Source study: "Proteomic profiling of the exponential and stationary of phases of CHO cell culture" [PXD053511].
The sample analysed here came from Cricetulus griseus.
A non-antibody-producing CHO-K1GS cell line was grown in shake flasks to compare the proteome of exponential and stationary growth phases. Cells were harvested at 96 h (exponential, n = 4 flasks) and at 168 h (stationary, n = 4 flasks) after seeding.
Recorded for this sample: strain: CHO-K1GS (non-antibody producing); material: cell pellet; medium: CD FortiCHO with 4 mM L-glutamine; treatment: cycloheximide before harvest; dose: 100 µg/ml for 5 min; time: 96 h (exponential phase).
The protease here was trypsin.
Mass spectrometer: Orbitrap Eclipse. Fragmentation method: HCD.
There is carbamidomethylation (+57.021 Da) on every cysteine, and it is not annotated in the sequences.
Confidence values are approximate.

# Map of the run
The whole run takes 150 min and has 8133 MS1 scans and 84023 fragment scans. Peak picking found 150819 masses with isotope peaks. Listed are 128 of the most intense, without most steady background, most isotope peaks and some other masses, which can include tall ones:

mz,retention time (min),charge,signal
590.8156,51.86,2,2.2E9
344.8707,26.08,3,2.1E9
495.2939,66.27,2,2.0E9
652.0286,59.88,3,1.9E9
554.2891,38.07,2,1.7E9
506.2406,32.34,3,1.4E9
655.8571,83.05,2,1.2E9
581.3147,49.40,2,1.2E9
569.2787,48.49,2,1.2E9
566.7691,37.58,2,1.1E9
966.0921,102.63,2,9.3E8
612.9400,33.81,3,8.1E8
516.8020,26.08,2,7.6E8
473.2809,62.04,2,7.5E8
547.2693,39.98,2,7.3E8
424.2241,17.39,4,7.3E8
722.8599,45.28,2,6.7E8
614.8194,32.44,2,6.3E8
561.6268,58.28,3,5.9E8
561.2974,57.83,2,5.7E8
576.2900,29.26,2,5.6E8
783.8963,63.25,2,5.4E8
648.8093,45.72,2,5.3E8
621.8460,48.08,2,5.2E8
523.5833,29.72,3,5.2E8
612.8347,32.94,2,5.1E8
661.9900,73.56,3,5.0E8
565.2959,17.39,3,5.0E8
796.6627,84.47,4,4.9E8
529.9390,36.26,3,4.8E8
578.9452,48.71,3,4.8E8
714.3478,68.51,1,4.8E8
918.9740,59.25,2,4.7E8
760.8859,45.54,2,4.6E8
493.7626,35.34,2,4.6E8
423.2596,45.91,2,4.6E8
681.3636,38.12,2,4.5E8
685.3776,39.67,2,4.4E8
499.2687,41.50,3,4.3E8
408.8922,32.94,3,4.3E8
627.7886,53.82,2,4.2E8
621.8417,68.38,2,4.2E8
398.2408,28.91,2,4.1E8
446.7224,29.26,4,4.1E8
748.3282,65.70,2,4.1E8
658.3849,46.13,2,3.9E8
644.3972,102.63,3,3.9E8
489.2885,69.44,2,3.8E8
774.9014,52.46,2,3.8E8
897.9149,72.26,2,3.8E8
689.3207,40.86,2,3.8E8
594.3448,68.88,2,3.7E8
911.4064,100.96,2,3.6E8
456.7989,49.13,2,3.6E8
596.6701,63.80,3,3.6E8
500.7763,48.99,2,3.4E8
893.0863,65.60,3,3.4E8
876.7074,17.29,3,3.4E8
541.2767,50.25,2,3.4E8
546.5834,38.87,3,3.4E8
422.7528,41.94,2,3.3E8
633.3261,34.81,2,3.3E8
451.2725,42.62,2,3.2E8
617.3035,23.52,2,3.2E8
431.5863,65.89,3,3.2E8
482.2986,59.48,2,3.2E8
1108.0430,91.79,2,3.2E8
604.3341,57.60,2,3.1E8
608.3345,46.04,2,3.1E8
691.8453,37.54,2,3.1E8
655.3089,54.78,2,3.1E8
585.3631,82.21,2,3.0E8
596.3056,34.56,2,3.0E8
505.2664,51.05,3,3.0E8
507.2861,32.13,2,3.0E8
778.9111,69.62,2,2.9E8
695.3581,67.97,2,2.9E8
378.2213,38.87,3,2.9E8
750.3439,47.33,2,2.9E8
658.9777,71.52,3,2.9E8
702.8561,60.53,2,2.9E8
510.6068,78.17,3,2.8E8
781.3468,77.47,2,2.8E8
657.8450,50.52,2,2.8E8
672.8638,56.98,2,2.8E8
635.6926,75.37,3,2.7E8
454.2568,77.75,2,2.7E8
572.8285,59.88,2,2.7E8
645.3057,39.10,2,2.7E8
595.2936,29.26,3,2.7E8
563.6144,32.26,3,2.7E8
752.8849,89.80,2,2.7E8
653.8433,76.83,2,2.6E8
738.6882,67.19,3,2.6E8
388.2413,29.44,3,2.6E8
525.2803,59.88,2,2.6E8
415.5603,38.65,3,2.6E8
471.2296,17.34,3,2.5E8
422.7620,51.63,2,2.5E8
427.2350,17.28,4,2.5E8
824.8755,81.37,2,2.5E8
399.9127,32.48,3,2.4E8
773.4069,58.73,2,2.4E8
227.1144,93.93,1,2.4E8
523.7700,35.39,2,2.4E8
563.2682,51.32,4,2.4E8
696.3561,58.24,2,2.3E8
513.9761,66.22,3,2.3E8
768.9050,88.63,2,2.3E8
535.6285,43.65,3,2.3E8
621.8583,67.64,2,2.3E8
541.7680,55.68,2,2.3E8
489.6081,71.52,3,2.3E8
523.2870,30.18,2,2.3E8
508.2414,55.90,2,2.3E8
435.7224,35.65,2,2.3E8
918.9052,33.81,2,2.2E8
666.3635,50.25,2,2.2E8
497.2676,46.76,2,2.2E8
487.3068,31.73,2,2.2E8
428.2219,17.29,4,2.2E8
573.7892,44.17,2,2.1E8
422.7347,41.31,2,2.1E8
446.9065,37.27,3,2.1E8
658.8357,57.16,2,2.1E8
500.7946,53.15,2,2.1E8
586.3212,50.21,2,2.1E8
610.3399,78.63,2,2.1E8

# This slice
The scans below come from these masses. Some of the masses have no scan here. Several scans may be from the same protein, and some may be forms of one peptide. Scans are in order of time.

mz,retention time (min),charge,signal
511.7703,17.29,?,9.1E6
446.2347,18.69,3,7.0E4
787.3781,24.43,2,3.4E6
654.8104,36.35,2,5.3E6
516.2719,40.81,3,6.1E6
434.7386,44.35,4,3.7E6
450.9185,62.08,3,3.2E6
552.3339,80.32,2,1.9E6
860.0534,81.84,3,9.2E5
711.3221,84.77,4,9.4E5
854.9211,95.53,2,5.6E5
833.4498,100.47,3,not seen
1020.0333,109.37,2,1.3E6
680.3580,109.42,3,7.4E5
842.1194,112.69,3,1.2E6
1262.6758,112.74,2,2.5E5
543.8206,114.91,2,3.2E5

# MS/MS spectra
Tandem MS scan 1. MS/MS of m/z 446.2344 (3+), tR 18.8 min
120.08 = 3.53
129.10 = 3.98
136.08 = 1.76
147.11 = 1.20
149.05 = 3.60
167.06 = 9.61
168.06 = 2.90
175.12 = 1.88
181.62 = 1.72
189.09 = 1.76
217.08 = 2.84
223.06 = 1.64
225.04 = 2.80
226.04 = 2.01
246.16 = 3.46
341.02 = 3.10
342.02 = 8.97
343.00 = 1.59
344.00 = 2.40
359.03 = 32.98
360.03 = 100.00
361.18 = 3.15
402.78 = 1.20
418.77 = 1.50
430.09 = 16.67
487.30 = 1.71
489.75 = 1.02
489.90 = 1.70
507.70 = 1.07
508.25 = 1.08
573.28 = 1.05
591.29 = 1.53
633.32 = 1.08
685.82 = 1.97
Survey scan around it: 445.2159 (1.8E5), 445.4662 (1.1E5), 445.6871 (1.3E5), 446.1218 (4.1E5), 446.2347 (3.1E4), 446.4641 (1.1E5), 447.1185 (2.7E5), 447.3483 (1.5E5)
Proposed sequence: VDESGPPAPSKPR (prob. 0.60) / RYPSSISSSPQK (prob. 0.20)
Source protein: PDS5 cohesin associated factor A (Pds5a, A0A8C2LFI0), if the peptide is right
Fragment ions (best match):
- y1, 175.12
- y4, 487.30
- b12-17^2+, 573.28

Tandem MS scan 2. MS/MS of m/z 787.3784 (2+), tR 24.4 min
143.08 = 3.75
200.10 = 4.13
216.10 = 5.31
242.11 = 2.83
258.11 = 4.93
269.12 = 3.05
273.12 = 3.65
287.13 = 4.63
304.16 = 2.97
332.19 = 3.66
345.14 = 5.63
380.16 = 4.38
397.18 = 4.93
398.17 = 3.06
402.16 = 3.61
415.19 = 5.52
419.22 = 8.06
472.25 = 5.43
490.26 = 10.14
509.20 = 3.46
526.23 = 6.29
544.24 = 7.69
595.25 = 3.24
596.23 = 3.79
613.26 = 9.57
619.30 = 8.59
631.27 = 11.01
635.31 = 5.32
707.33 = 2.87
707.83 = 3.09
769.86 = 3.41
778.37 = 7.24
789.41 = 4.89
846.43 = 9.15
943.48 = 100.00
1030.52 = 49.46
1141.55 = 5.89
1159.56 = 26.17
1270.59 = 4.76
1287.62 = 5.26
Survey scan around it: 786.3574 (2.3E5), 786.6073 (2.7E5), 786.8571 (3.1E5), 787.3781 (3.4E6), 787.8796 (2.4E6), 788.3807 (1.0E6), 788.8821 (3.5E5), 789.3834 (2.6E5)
Proposed sequence: AAGSQESPGGLEASNAK (prob. 0.99)
Source protein: PDS5 cohesin associated factor A (Pds5a, A0A8C2LFI0)
Fragment ions:
- y10, 943.48
- y11, 1030.52
- y12, 1159.56
- b7, 631.27
- y5, 490.26
- b7-18, 613.26
- y9, 846.43
- y6, 619.30
- y4, 419.22
- b6, 544.24
- prec-18^2+, 778.37
- b6-18, 526.23
- y12-18, 1141.55
- int(SQE), 345.14
- b5, 415.19
- y10^2+, 472.25
- y13-18^2+, 635.31
- int(SQ), 216.10
- y13, 1287.62
- b5-18, 397.18
- int(QE), 258.11
- y8, 789.41
- y13-17, 1270.59
- b4, 287.13
- b3, 200.10
- b2, 143.08
- y3, 332.19
- int(GSQ), 273.12
- int(GSQE), 402.16
- y15-17^2+, 707.83
- b5-17, 398.17
- b4-18, 269.12
- y15-18^2+, 707.33
- int(SPG), 242.11

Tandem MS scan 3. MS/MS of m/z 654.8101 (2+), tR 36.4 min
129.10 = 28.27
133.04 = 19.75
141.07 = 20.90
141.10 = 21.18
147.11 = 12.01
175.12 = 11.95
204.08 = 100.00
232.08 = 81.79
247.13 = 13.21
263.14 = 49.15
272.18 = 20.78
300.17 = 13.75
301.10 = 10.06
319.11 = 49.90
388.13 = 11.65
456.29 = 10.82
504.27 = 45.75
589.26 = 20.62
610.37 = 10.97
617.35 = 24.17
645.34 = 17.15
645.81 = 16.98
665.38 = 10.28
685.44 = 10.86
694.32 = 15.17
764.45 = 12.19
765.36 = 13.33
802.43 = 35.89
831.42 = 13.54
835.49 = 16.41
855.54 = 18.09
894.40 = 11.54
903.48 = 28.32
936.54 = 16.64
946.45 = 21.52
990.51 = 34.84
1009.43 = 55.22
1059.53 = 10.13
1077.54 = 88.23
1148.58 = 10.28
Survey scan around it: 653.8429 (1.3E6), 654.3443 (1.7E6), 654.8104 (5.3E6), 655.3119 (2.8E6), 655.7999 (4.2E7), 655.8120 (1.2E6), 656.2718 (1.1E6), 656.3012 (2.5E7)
Proposed sequence: CASSTGQLKEDL (prob. 0.99)
Source protein: Inactive C-alpha-formylglycine-generating enzyme 2 (Sumf2, A0A9J7FWC9)
Fragment ions:
- a2, 204.08
- y10, 1077.54
- b2, 232.08
- b3, 319.11
- y4, 504.27
- y7, 802.43
- y9, 990.51
- y8, 903.48
- y5, 617.35
- b11^2+, 589.26
- a1, 133.04
- prec-18^2+, 645.81
- y2, 247.13
- b4-18, 388.13
- y11, 1148.58
- y10-18, 1059.53
- b3-18, 301.10
Another precursor seems to contribute: LWDEASTCAQK, 2+, precursor 654.80. Ions: y1 147.11, b2 300.17, y6 694.32, y7 765.36, y8 894.40, y9 1009.43

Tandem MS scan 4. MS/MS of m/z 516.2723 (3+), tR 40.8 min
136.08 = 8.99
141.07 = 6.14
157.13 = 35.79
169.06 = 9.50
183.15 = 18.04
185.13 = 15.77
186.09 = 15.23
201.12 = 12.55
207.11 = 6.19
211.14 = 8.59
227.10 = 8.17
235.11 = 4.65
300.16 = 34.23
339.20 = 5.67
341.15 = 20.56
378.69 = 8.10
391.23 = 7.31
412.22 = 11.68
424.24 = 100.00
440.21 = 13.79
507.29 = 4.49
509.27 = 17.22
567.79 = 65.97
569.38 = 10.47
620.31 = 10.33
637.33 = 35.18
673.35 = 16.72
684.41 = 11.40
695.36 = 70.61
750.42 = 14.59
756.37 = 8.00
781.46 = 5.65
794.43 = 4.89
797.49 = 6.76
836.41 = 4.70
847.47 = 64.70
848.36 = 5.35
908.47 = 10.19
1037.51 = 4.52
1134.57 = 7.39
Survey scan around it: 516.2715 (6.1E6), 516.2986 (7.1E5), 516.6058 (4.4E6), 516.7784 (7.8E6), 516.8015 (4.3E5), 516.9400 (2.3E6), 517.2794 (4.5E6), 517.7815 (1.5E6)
Proposed sequence: AIDIPENVPHSQAR (prob. 0.99)
Source protein: sn-1-specific diacylglycerol lipase ABHD11 (Abhd11, A0A3L7HLP5)
Fragment ions:
- y6, 695.36
- y10^2+, 567.79
- a2, 157.13
- b3, 300.16
- int(PEN), 341.15
- b2, 185.13
- int(PENV), 440.21
- y8, 908.47
- y10, 1134.57
- y7, 794.43
- y9, 1037.51
Another precursor seems to contribute: ANPIQGFSAK, 2+, precursor 516.78. Ions: b2 186.09, y5 509.27, y6 637.33, y7 750.42, y8 847.47

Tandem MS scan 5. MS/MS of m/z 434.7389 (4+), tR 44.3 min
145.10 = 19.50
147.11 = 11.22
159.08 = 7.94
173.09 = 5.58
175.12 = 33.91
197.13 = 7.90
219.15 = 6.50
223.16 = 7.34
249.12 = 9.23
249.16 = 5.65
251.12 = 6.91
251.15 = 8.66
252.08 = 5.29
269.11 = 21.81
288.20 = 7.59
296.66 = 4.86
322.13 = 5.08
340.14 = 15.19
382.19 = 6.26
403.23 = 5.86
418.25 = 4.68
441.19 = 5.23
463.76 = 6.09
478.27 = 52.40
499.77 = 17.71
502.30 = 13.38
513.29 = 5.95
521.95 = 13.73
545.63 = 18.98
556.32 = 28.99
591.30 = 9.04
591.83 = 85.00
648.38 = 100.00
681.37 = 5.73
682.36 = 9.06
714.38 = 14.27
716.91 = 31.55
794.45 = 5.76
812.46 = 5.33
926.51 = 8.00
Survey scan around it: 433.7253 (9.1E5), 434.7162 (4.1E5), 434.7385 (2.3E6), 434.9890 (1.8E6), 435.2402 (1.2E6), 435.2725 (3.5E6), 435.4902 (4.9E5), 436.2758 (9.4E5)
Proposed sequence: TAMHLALQRPDVVER (prob. 0.99)
Source protein: sn-1-specific diacylglycerol lipase ABHD11 (Abhd11, A0A3L7HLP5)
Fragment ions:
- y11^2+, 648.38
- y10^2+, 591.83
- y12^3+, 478.27
- y1, 175.12
- y12^2+, 716.91
- y9^2+, 556.32
- int(MH), 269.11
- a2, 145.10
- y14^3+, 545.63
- y8^2+, 499.77
- int(AMH), 340.14
- y6, 714.38
- y13^3+, 521.95
- y4, 502.30
- int(HL), 251.15
- int(HL-28), 223.16
- int(MHL), 382.19
- y3, 403.23
- b2, 173.09
- b4, 441.19

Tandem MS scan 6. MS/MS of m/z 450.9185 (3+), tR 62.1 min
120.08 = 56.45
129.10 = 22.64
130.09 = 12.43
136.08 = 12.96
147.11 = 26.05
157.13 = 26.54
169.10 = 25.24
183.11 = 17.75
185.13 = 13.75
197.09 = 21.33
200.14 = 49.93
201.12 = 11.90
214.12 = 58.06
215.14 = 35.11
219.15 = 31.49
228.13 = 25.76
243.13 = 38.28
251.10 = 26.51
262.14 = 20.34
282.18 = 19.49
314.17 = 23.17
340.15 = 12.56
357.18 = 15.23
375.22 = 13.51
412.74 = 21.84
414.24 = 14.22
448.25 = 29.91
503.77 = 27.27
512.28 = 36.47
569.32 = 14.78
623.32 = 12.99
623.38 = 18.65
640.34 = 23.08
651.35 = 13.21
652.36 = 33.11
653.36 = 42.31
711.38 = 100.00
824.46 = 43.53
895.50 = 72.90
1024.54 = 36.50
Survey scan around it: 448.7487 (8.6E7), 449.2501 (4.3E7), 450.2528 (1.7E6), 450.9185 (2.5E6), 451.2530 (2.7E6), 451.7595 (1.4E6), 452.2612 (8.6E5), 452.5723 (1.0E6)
Proposed sequence: VNLEALAQHLDK (prob. 0.99)
Source protein: sn-1-specific diacylglycerol lipase ABHD11 (Abhd11, A0A3L7HLP5)
Fragment ions:
- y6, 711.38
- y8, 895.50
- b2, 214.12
- int(NL-28), 200.14
- y7, 824.46
- int(LE), 243.13
- y9, 1024.54
- y4, 512.28
- int(LE-28), 215.14
- y8^2+, 448.25
- y9-18^2+, 503.77
- int(AL-28), 157.13
- y1, 147.11
- int(NL), 228.13
- int(LEA), 314.17
- y5, 640.34
- y1-18, 129.10
- y7^2+, 412.74
- b2-17, 197.09
- y2, 262.14
- int(NLE), 357.18
- y10^2+, 569.32
- int(AL), 185.13
- y3, 375.22
- y5-17, 623.32
- y1-17, 130.09

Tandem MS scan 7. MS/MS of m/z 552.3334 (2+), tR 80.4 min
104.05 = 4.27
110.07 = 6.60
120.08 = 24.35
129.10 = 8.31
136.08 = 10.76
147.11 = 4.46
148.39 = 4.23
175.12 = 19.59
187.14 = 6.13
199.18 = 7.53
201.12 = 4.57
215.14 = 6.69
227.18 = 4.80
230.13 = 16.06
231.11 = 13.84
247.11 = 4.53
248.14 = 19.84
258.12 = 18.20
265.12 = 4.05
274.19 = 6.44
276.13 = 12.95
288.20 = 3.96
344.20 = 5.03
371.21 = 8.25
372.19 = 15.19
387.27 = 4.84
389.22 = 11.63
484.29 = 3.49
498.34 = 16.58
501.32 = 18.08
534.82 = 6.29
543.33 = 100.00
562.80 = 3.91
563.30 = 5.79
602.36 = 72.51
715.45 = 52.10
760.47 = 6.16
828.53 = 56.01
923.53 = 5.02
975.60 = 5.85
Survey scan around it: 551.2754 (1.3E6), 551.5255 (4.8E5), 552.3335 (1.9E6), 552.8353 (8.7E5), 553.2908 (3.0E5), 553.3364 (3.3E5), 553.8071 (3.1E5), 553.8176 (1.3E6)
Proposed sequence: QFLLTNLVR (prob. 0.99)
Source protein: sn-1-specific diacylglycerol lipase ABHD11 (Abhd11, A0A3L7HLP5)
Fragment ions:
- prec-18^2+, 543.33
- y5, 602.36
- y7, 828.53
- y6, 715.45
- F immonium, 120.08
- a2, 248.14
- y1, 175.12
- b2-18, 258.12
- y4, 501.32
- b3-17, 372.19
- b2, 276.13
- b3, 389.22
- b3-18, 371.21
- int(LL-28), 199.18
- int(LT), 215.14
- y2, 274.19
- int(LT-28), 187.14
- y8, 975.60
- y3, 387.27
- int(LL), 227.18
- b4-18, 484.29

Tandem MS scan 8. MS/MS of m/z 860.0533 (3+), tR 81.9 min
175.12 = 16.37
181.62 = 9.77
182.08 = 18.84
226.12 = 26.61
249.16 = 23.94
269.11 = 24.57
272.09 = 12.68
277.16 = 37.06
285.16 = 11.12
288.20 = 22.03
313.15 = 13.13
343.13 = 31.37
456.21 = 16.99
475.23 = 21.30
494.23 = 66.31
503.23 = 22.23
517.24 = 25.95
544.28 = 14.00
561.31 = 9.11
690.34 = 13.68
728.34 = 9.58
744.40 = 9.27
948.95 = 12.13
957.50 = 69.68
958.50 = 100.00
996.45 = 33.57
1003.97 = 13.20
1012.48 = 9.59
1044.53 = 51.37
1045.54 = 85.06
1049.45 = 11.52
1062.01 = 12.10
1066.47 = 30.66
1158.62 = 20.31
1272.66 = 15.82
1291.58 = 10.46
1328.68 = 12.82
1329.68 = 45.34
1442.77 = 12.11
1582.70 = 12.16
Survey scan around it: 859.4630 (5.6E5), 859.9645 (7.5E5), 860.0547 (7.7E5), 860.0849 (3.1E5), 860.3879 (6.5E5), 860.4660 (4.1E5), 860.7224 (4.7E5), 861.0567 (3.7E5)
Proposed sequence: no confident match
Some peaks fit a peptide that may have been co-isolated: LYIGNLSPAVTADDLR, 2+, precursor 859.46. Ions: y1 175.12, b2 277.16, y2 288.20, b5 561.31, y6 690.34, y9 957.50, y10 1044.53, y13 1328.68

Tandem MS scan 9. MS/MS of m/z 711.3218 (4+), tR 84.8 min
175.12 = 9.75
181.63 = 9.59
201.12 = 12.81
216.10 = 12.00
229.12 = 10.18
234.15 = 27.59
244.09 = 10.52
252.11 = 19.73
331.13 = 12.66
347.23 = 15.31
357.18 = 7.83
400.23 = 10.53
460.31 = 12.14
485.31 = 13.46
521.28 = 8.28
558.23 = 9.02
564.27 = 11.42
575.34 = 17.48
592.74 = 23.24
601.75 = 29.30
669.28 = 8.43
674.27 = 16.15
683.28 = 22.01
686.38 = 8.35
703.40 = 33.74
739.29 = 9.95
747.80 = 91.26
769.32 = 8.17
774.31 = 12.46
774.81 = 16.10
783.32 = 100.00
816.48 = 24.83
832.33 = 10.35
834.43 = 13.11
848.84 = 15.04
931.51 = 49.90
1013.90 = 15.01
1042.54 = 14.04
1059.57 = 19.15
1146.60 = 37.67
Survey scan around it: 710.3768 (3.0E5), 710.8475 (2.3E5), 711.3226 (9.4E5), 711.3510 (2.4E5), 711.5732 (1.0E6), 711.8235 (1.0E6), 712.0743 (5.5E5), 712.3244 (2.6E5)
Proposed sequence: NHGDSPHSPDASYEAMSQDIQDLLSK (prob. 0.99)
Source protein: sn-1-specific diacylglycerol lipase ABHD11 (Abhd11, A0A3L7HLP5)
Fragment ions:
- b15^2+, 783.32
- b14^2+, 747.80
- y8, 931.51
- y10, 1146.60
- y6, 703.40
- b12^2+, 601.75
- y2, 234.15
- y7, 816.48
- b12-18^2+, 592.74
- b13^2+, 683.28
- b2, 252.11
- y9, 1059.57
- y5, 575.34
- b13-18^2+, 674.27
- b15-17^2+, 774.81
- y3, 347.23
- b16^2+, 848.84
- b19^2+, 1013.90
- y9-17, 1042.54
- int(LS), 201.12
- int(SQD), 331.13
- b15-18^2+, 774.31
- y4, 460.31
- int(SQ), 216.10
- y7-17^2+, 400.23
- int(QD), 244.09
- b8, 832.33
- int(DI), 229.12
- b14-17^2+, 739.29
- b11^2+, 558.23
- y6-17, 686.38
- y9-18^2+, 521.28
- int(QDI), 357.18

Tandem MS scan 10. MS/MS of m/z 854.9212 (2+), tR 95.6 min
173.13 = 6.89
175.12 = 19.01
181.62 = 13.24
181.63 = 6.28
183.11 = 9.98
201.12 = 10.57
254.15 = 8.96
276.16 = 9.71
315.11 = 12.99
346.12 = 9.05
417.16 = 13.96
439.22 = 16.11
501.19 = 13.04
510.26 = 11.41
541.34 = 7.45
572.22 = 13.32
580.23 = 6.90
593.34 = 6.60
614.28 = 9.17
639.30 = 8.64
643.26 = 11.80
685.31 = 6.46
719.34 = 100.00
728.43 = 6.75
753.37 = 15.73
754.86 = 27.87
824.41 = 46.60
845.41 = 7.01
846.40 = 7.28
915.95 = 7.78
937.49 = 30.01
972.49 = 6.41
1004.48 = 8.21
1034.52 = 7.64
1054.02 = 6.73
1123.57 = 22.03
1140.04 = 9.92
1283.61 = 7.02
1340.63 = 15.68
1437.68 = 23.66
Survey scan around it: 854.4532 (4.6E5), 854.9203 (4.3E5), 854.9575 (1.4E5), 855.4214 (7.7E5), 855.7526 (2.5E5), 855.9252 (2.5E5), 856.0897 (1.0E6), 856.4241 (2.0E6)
Proposed sequence: LSAPGCWLACTGFLR (prob. 0.99)
Source protein: Proteolipid protein 2 (Plp2, G3HNB8)
Fragment ions:
- y12^2+, 719.34
- y7, 824.41
- y8, 937.49
- y13^2+, 754.86
- y12, 1437.68
- y9, 1123.57
- y1, 175.12
- y6, 753.37
- y11, 1340.63
- int(PGCW), 501.19
- int(PGC), 315.11
- b2, 201.12
- b2-18, 183.11
- int(PGCWL), 614.28
- b3-18, 254.15
- prec-17^2+, 846.40
- y10, 1283.61
- a2, 173.13
- y5, 593.34
- int(PGCWLA), 685.31

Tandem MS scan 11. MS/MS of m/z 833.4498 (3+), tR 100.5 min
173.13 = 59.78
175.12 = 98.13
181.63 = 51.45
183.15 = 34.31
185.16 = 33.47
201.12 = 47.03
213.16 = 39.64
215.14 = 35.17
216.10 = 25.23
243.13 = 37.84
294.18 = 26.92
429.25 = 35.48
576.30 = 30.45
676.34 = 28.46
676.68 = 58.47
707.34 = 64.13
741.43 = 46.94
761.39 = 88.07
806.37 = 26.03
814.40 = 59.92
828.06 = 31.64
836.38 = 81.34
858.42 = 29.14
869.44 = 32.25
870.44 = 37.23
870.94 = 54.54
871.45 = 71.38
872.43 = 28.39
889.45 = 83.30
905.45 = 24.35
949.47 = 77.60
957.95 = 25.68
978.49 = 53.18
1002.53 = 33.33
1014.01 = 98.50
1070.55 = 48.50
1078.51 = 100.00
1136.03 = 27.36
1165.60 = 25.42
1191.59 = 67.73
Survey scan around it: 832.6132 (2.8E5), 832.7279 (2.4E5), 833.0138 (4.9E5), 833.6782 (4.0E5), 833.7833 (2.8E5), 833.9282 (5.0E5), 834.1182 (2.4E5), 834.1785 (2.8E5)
Proposed sequence: LTPIPSISPDLQAYLQGNTQVSR (prob. 0.90)
Source protein: Exopolyphosphatase PRUNE1 (Prune1, G3H2Y2)
Fragment ions:
- y1, 175.12
- y7, 761.39
- y8, 889.45
- y8-18, 871.45
- b2, 215.14
- y9, 1002.53
- y8-17, 872.43
- b3-18, 294.18
- y10, 1165.60

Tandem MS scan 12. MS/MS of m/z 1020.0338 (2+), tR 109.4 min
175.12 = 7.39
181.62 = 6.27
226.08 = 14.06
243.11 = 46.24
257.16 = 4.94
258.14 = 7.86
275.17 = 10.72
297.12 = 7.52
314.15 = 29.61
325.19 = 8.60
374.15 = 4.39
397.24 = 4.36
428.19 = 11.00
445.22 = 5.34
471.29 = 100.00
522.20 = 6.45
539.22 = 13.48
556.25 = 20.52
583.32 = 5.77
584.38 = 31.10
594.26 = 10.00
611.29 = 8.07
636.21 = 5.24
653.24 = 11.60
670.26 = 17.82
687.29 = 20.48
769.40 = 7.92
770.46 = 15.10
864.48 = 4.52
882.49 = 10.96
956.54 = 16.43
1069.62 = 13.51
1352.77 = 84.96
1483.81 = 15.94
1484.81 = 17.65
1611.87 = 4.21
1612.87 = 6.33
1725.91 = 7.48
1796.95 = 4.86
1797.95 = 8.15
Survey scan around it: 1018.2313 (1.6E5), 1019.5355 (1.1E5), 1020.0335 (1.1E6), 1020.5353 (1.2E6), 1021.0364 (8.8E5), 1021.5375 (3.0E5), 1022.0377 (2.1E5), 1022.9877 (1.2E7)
Proposed sequence: NQANQMPSVLWWLPVQK (prob. 0.99)
Source protein: Inactive C-alpha-formylglycine-generating enzyme 2 (Sumf2, A0A9J7FWC9)
Fragment ions:
- y4, 471.29
- y11, 1352.77
- b2, 243.11
- y5, 584.38
- b3, 314.15
- b5, 556.25
- b6, 687.29
- b6-17, 670.26
- y12 13C, 1484.81
- y7, 956.54
- y12, 1483.81
- y6, 770.46
- b2-17, 226.08
- y8, 1069.62
- b5-17, 539.22
- b4, 428.19
- y2, 275.17
- int(PVQ), 325.19
- y15 13C, 1797.95
- int(PSVLWW), 769.40
- y2-17, 258.14
- b3-17, 297.12
- y14, 1725.91
- y13 13C, 1612.87
- int(PSVLW), 583.32
- y2-18, 257.16
- y15, 1796.95
- int(NQM), 374.15
- int(PSVL), 397.24
- y13, 1611.87

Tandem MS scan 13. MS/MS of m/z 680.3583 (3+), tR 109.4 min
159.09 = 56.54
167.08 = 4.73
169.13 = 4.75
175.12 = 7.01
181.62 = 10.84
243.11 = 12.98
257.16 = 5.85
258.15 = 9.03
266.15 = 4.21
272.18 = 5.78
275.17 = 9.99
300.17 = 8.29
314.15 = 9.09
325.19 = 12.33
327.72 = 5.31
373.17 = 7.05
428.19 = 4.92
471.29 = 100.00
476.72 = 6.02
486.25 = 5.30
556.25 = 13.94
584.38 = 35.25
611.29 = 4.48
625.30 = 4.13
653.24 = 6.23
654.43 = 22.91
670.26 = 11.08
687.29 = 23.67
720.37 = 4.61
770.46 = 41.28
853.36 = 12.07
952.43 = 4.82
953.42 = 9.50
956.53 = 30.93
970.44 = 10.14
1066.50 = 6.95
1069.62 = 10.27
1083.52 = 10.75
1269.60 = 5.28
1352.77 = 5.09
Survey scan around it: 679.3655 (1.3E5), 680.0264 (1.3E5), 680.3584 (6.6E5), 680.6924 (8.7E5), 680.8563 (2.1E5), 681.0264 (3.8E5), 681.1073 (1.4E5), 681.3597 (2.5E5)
Same neutral mass as scan 12, at another charge and at about the same time. Shared peaks include that scan's b6, y2, y4, y5, y6, y7, y8 and y11.
Proposed sequence: NQANQMPSVLWWLPVQK (prob. 0.99)
Source protein: Inactive C-alpha-formylglycine-generating enzyme 2 (Sumf2, A0A9J7FWC9)
Fragment ions:
- y4, 471.29
- W immonium, 159.09
- y6, 770.46
- y5, 584.38
- y7, 956.53
- b6, 687.29
- b5, 556.25
- b2, 243.11
- int(PVQ), 325.19
- b8-18, 853.36
- b6-17, 670.26
- b10, 1083.52
- y8, 1069.62
- b9, 970.44
- y2, 275.17
- b9-17, 953.42
- b3, 314.15
- y2-17, 258.15
- int(LW), 300.17
- int(WW), 373.17
- b10-17, 1066.50
- y2-18, 257.16
- int(LW-28), 272.18
- int(LWW), 486.25
- b11, 1269.60
- y11, 1352.77
- b4, 428.19
- b9-18, 952.43

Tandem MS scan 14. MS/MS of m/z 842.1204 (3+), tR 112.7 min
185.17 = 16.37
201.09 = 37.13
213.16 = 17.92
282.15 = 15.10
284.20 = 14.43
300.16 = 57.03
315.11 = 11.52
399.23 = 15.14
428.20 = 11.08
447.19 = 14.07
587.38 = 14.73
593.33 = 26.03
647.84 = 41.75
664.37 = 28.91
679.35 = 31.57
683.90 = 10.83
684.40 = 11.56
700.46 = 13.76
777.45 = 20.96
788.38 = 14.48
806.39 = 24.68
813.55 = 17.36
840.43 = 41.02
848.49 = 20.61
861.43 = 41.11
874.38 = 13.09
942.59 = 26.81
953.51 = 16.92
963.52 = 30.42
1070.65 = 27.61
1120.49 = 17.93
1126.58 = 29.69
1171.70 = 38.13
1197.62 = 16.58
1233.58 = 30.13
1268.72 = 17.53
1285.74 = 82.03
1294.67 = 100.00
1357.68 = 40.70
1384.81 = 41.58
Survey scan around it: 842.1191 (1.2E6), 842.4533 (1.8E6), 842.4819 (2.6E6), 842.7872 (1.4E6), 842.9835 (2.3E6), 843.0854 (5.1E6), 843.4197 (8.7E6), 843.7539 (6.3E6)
Proposed sequence: LVAVDISPIGTTPGSYIGSYIAAMK (prob. 0.60)
Source protein: sn-1-specific diacylglycerol lipase ABHD11 (Abhd11, A0A3L7HLP5), if the peptide is right
Fragment ions:
- y8, 840.43
- y13, 1357.68
- y13^2+, 679.35
- b8-18, 777.45
- b2, 213.16
- y9, 953.51
- y24-17^2+, 1197.62
- a2, 185.17
- b3, 284.20
Another precursor seems to contribute: EAVVNTQELLDLLVK, 2+, precursor 842.48. Ions: b2 201.09, b3 300.16, b4 399.23, y5 587.38, y6 700.46, y7 813.55, y8 942.59, y9 1070.65, y10 1171.70, y11 1285.74, y12 1384.81

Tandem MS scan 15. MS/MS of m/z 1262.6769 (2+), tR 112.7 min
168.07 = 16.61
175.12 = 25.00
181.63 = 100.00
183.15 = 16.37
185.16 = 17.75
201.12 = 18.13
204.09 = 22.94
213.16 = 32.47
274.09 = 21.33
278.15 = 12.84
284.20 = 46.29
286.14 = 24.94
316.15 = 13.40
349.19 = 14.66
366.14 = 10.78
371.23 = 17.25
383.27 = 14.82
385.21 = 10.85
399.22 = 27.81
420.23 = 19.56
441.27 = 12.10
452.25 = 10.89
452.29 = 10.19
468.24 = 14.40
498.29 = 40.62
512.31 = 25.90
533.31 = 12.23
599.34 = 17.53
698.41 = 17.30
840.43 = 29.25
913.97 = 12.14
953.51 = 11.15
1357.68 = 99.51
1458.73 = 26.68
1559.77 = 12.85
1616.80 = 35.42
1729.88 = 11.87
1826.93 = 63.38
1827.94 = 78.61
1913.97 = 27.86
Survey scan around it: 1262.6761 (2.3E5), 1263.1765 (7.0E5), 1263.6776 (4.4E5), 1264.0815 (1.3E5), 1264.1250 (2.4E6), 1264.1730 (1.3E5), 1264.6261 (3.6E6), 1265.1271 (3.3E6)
Proposed sequence: LVAVDISPIGTTPGSYIGSYIAAMK (prob. 0.99)
Source protein: sn-1-specific diacylglycerol lipase ABHD11 (Abhd11, A0A3L7HLP5)
Fragment ions:
- y13, 1357.68
- y18 13C, 1827.94
- y18, 1826.93
- b3, 284.20
- b5, 498.29
- y16, 1616.80
- b2, 213.16
- y8, 840.43
- y19, 1913.97
- int(AVDI), 399.22
- y14, 1458.73
- int(AVD), 286.14
- y4, 420.23
- int(IS), 201.12
- a2, 185.16
- b7, 698.41
- b4, 383.27
- y3, 349.19
- int(DIS), 316.15
- y15, 1559.77
- y2, 278.15
- y5, 533.31
- y18^2+, 913.97
- y17, 1729.88
- y9, 953.51
- int(VAVD), 385.21

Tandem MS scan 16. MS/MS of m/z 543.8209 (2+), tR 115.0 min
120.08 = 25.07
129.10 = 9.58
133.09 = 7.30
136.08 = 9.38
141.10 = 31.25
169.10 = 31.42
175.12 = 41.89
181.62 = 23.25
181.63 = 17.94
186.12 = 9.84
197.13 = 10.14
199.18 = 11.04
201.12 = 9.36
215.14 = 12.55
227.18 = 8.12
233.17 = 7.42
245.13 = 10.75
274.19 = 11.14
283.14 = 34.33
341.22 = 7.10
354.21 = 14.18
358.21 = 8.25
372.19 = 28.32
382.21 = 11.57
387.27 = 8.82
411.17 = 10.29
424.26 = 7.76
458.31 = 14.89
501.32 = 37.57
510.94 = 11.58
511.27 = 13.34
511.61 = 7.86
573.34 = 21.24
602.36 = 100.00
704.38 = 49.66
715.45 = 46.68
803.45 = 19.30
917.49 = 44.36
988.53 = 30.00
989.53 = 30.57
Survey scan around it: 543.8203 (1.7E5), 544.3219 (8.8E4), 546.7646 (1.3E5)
Compared with scan 7, the neutral mass is about 17.02 Da lighter. The peaks in common include scan 7's y1, y2, y3, y4, y5 and y6. Moved by the same mass: scan 7's b3 to 372.19.
Proposed sequence: (pyro)-QFLLTNLVR (prob. 0.99)
Source protein: sn-1-specific diacylglycerol lipase ABHD11 (Abhd11, A0A3L7HLP5)
Fragment ions:
- y5, 602.36
- y6, 715.45
- y1, 175.12
- y4, 501.32
- b3, 372.19
- F immonium, 120.08
- y2, 274.19
- y3, 387.27

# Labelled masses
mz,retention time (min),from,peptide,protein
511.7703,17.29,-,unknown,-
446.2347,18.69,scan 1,VDESGPPAPSKPR (uncertain),"Pds5a, if the peptide is right"
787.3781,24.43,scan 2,AAGSQESPGGLEASNAK,Pds5a
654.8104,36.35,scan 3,CASSTGQLKEDL,Sumf2
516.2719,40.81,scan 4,AIDIPENVPHSQAR,Abhd11
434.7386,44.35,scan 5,TAMHLALQRPDVVER,Abhd11
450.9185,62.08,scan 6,VNLEALAQHLDK,Abhd11
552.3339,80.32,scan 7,QFLLTNLVR,Abhd11
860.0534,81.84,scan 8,unknown,-
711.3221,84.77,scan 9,NHGDSPHSPDASYEAMSQDIQDLLSK,Abhd11
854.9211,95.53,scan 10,LSAPGCWLACTGFLR,Plp2
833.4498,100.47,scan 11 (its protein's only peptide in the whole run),LTPIPSISPDLQAYLQGNTQVSR,Prune1 (rests on one peptide)
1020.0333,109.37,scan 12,NQANQMPSVLWWLPVQK,Sumf2
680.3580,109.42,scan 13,NQANQMPSVLWWLPVQK,Sumf2
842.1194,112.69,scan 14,LVAVDISPIGTTPGSYIGSYIAAMK (uncertain),"Abhd11, if the peptide is right"
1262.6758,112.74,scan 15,LVAVDISPIGTTPGSYIGSYIAAMK,Abhd11
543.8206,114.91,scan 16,(pyro)-QFLLTNLVR,Abhd11

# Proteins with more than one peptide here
- Scans 3, 12 and 13: 2 peptides of Inactive C-alpha-formylglycine-generating enzyme 2 (Sumf2, A0A9J7FWC9). These scans cover residues 105-121 and 288-299 of its 299 residues.
- Scans 4, 5, 6, 7, 9, 15 and 16: 6 peptides of sn-1-specific diacylglycerol lipase ABHD11 (Abhd11, A0A3L7HLP5). These scans cover residues 96-121, 138-191, 209-217 and 226-237 of its 307 residues. Scan 14 may belong here too.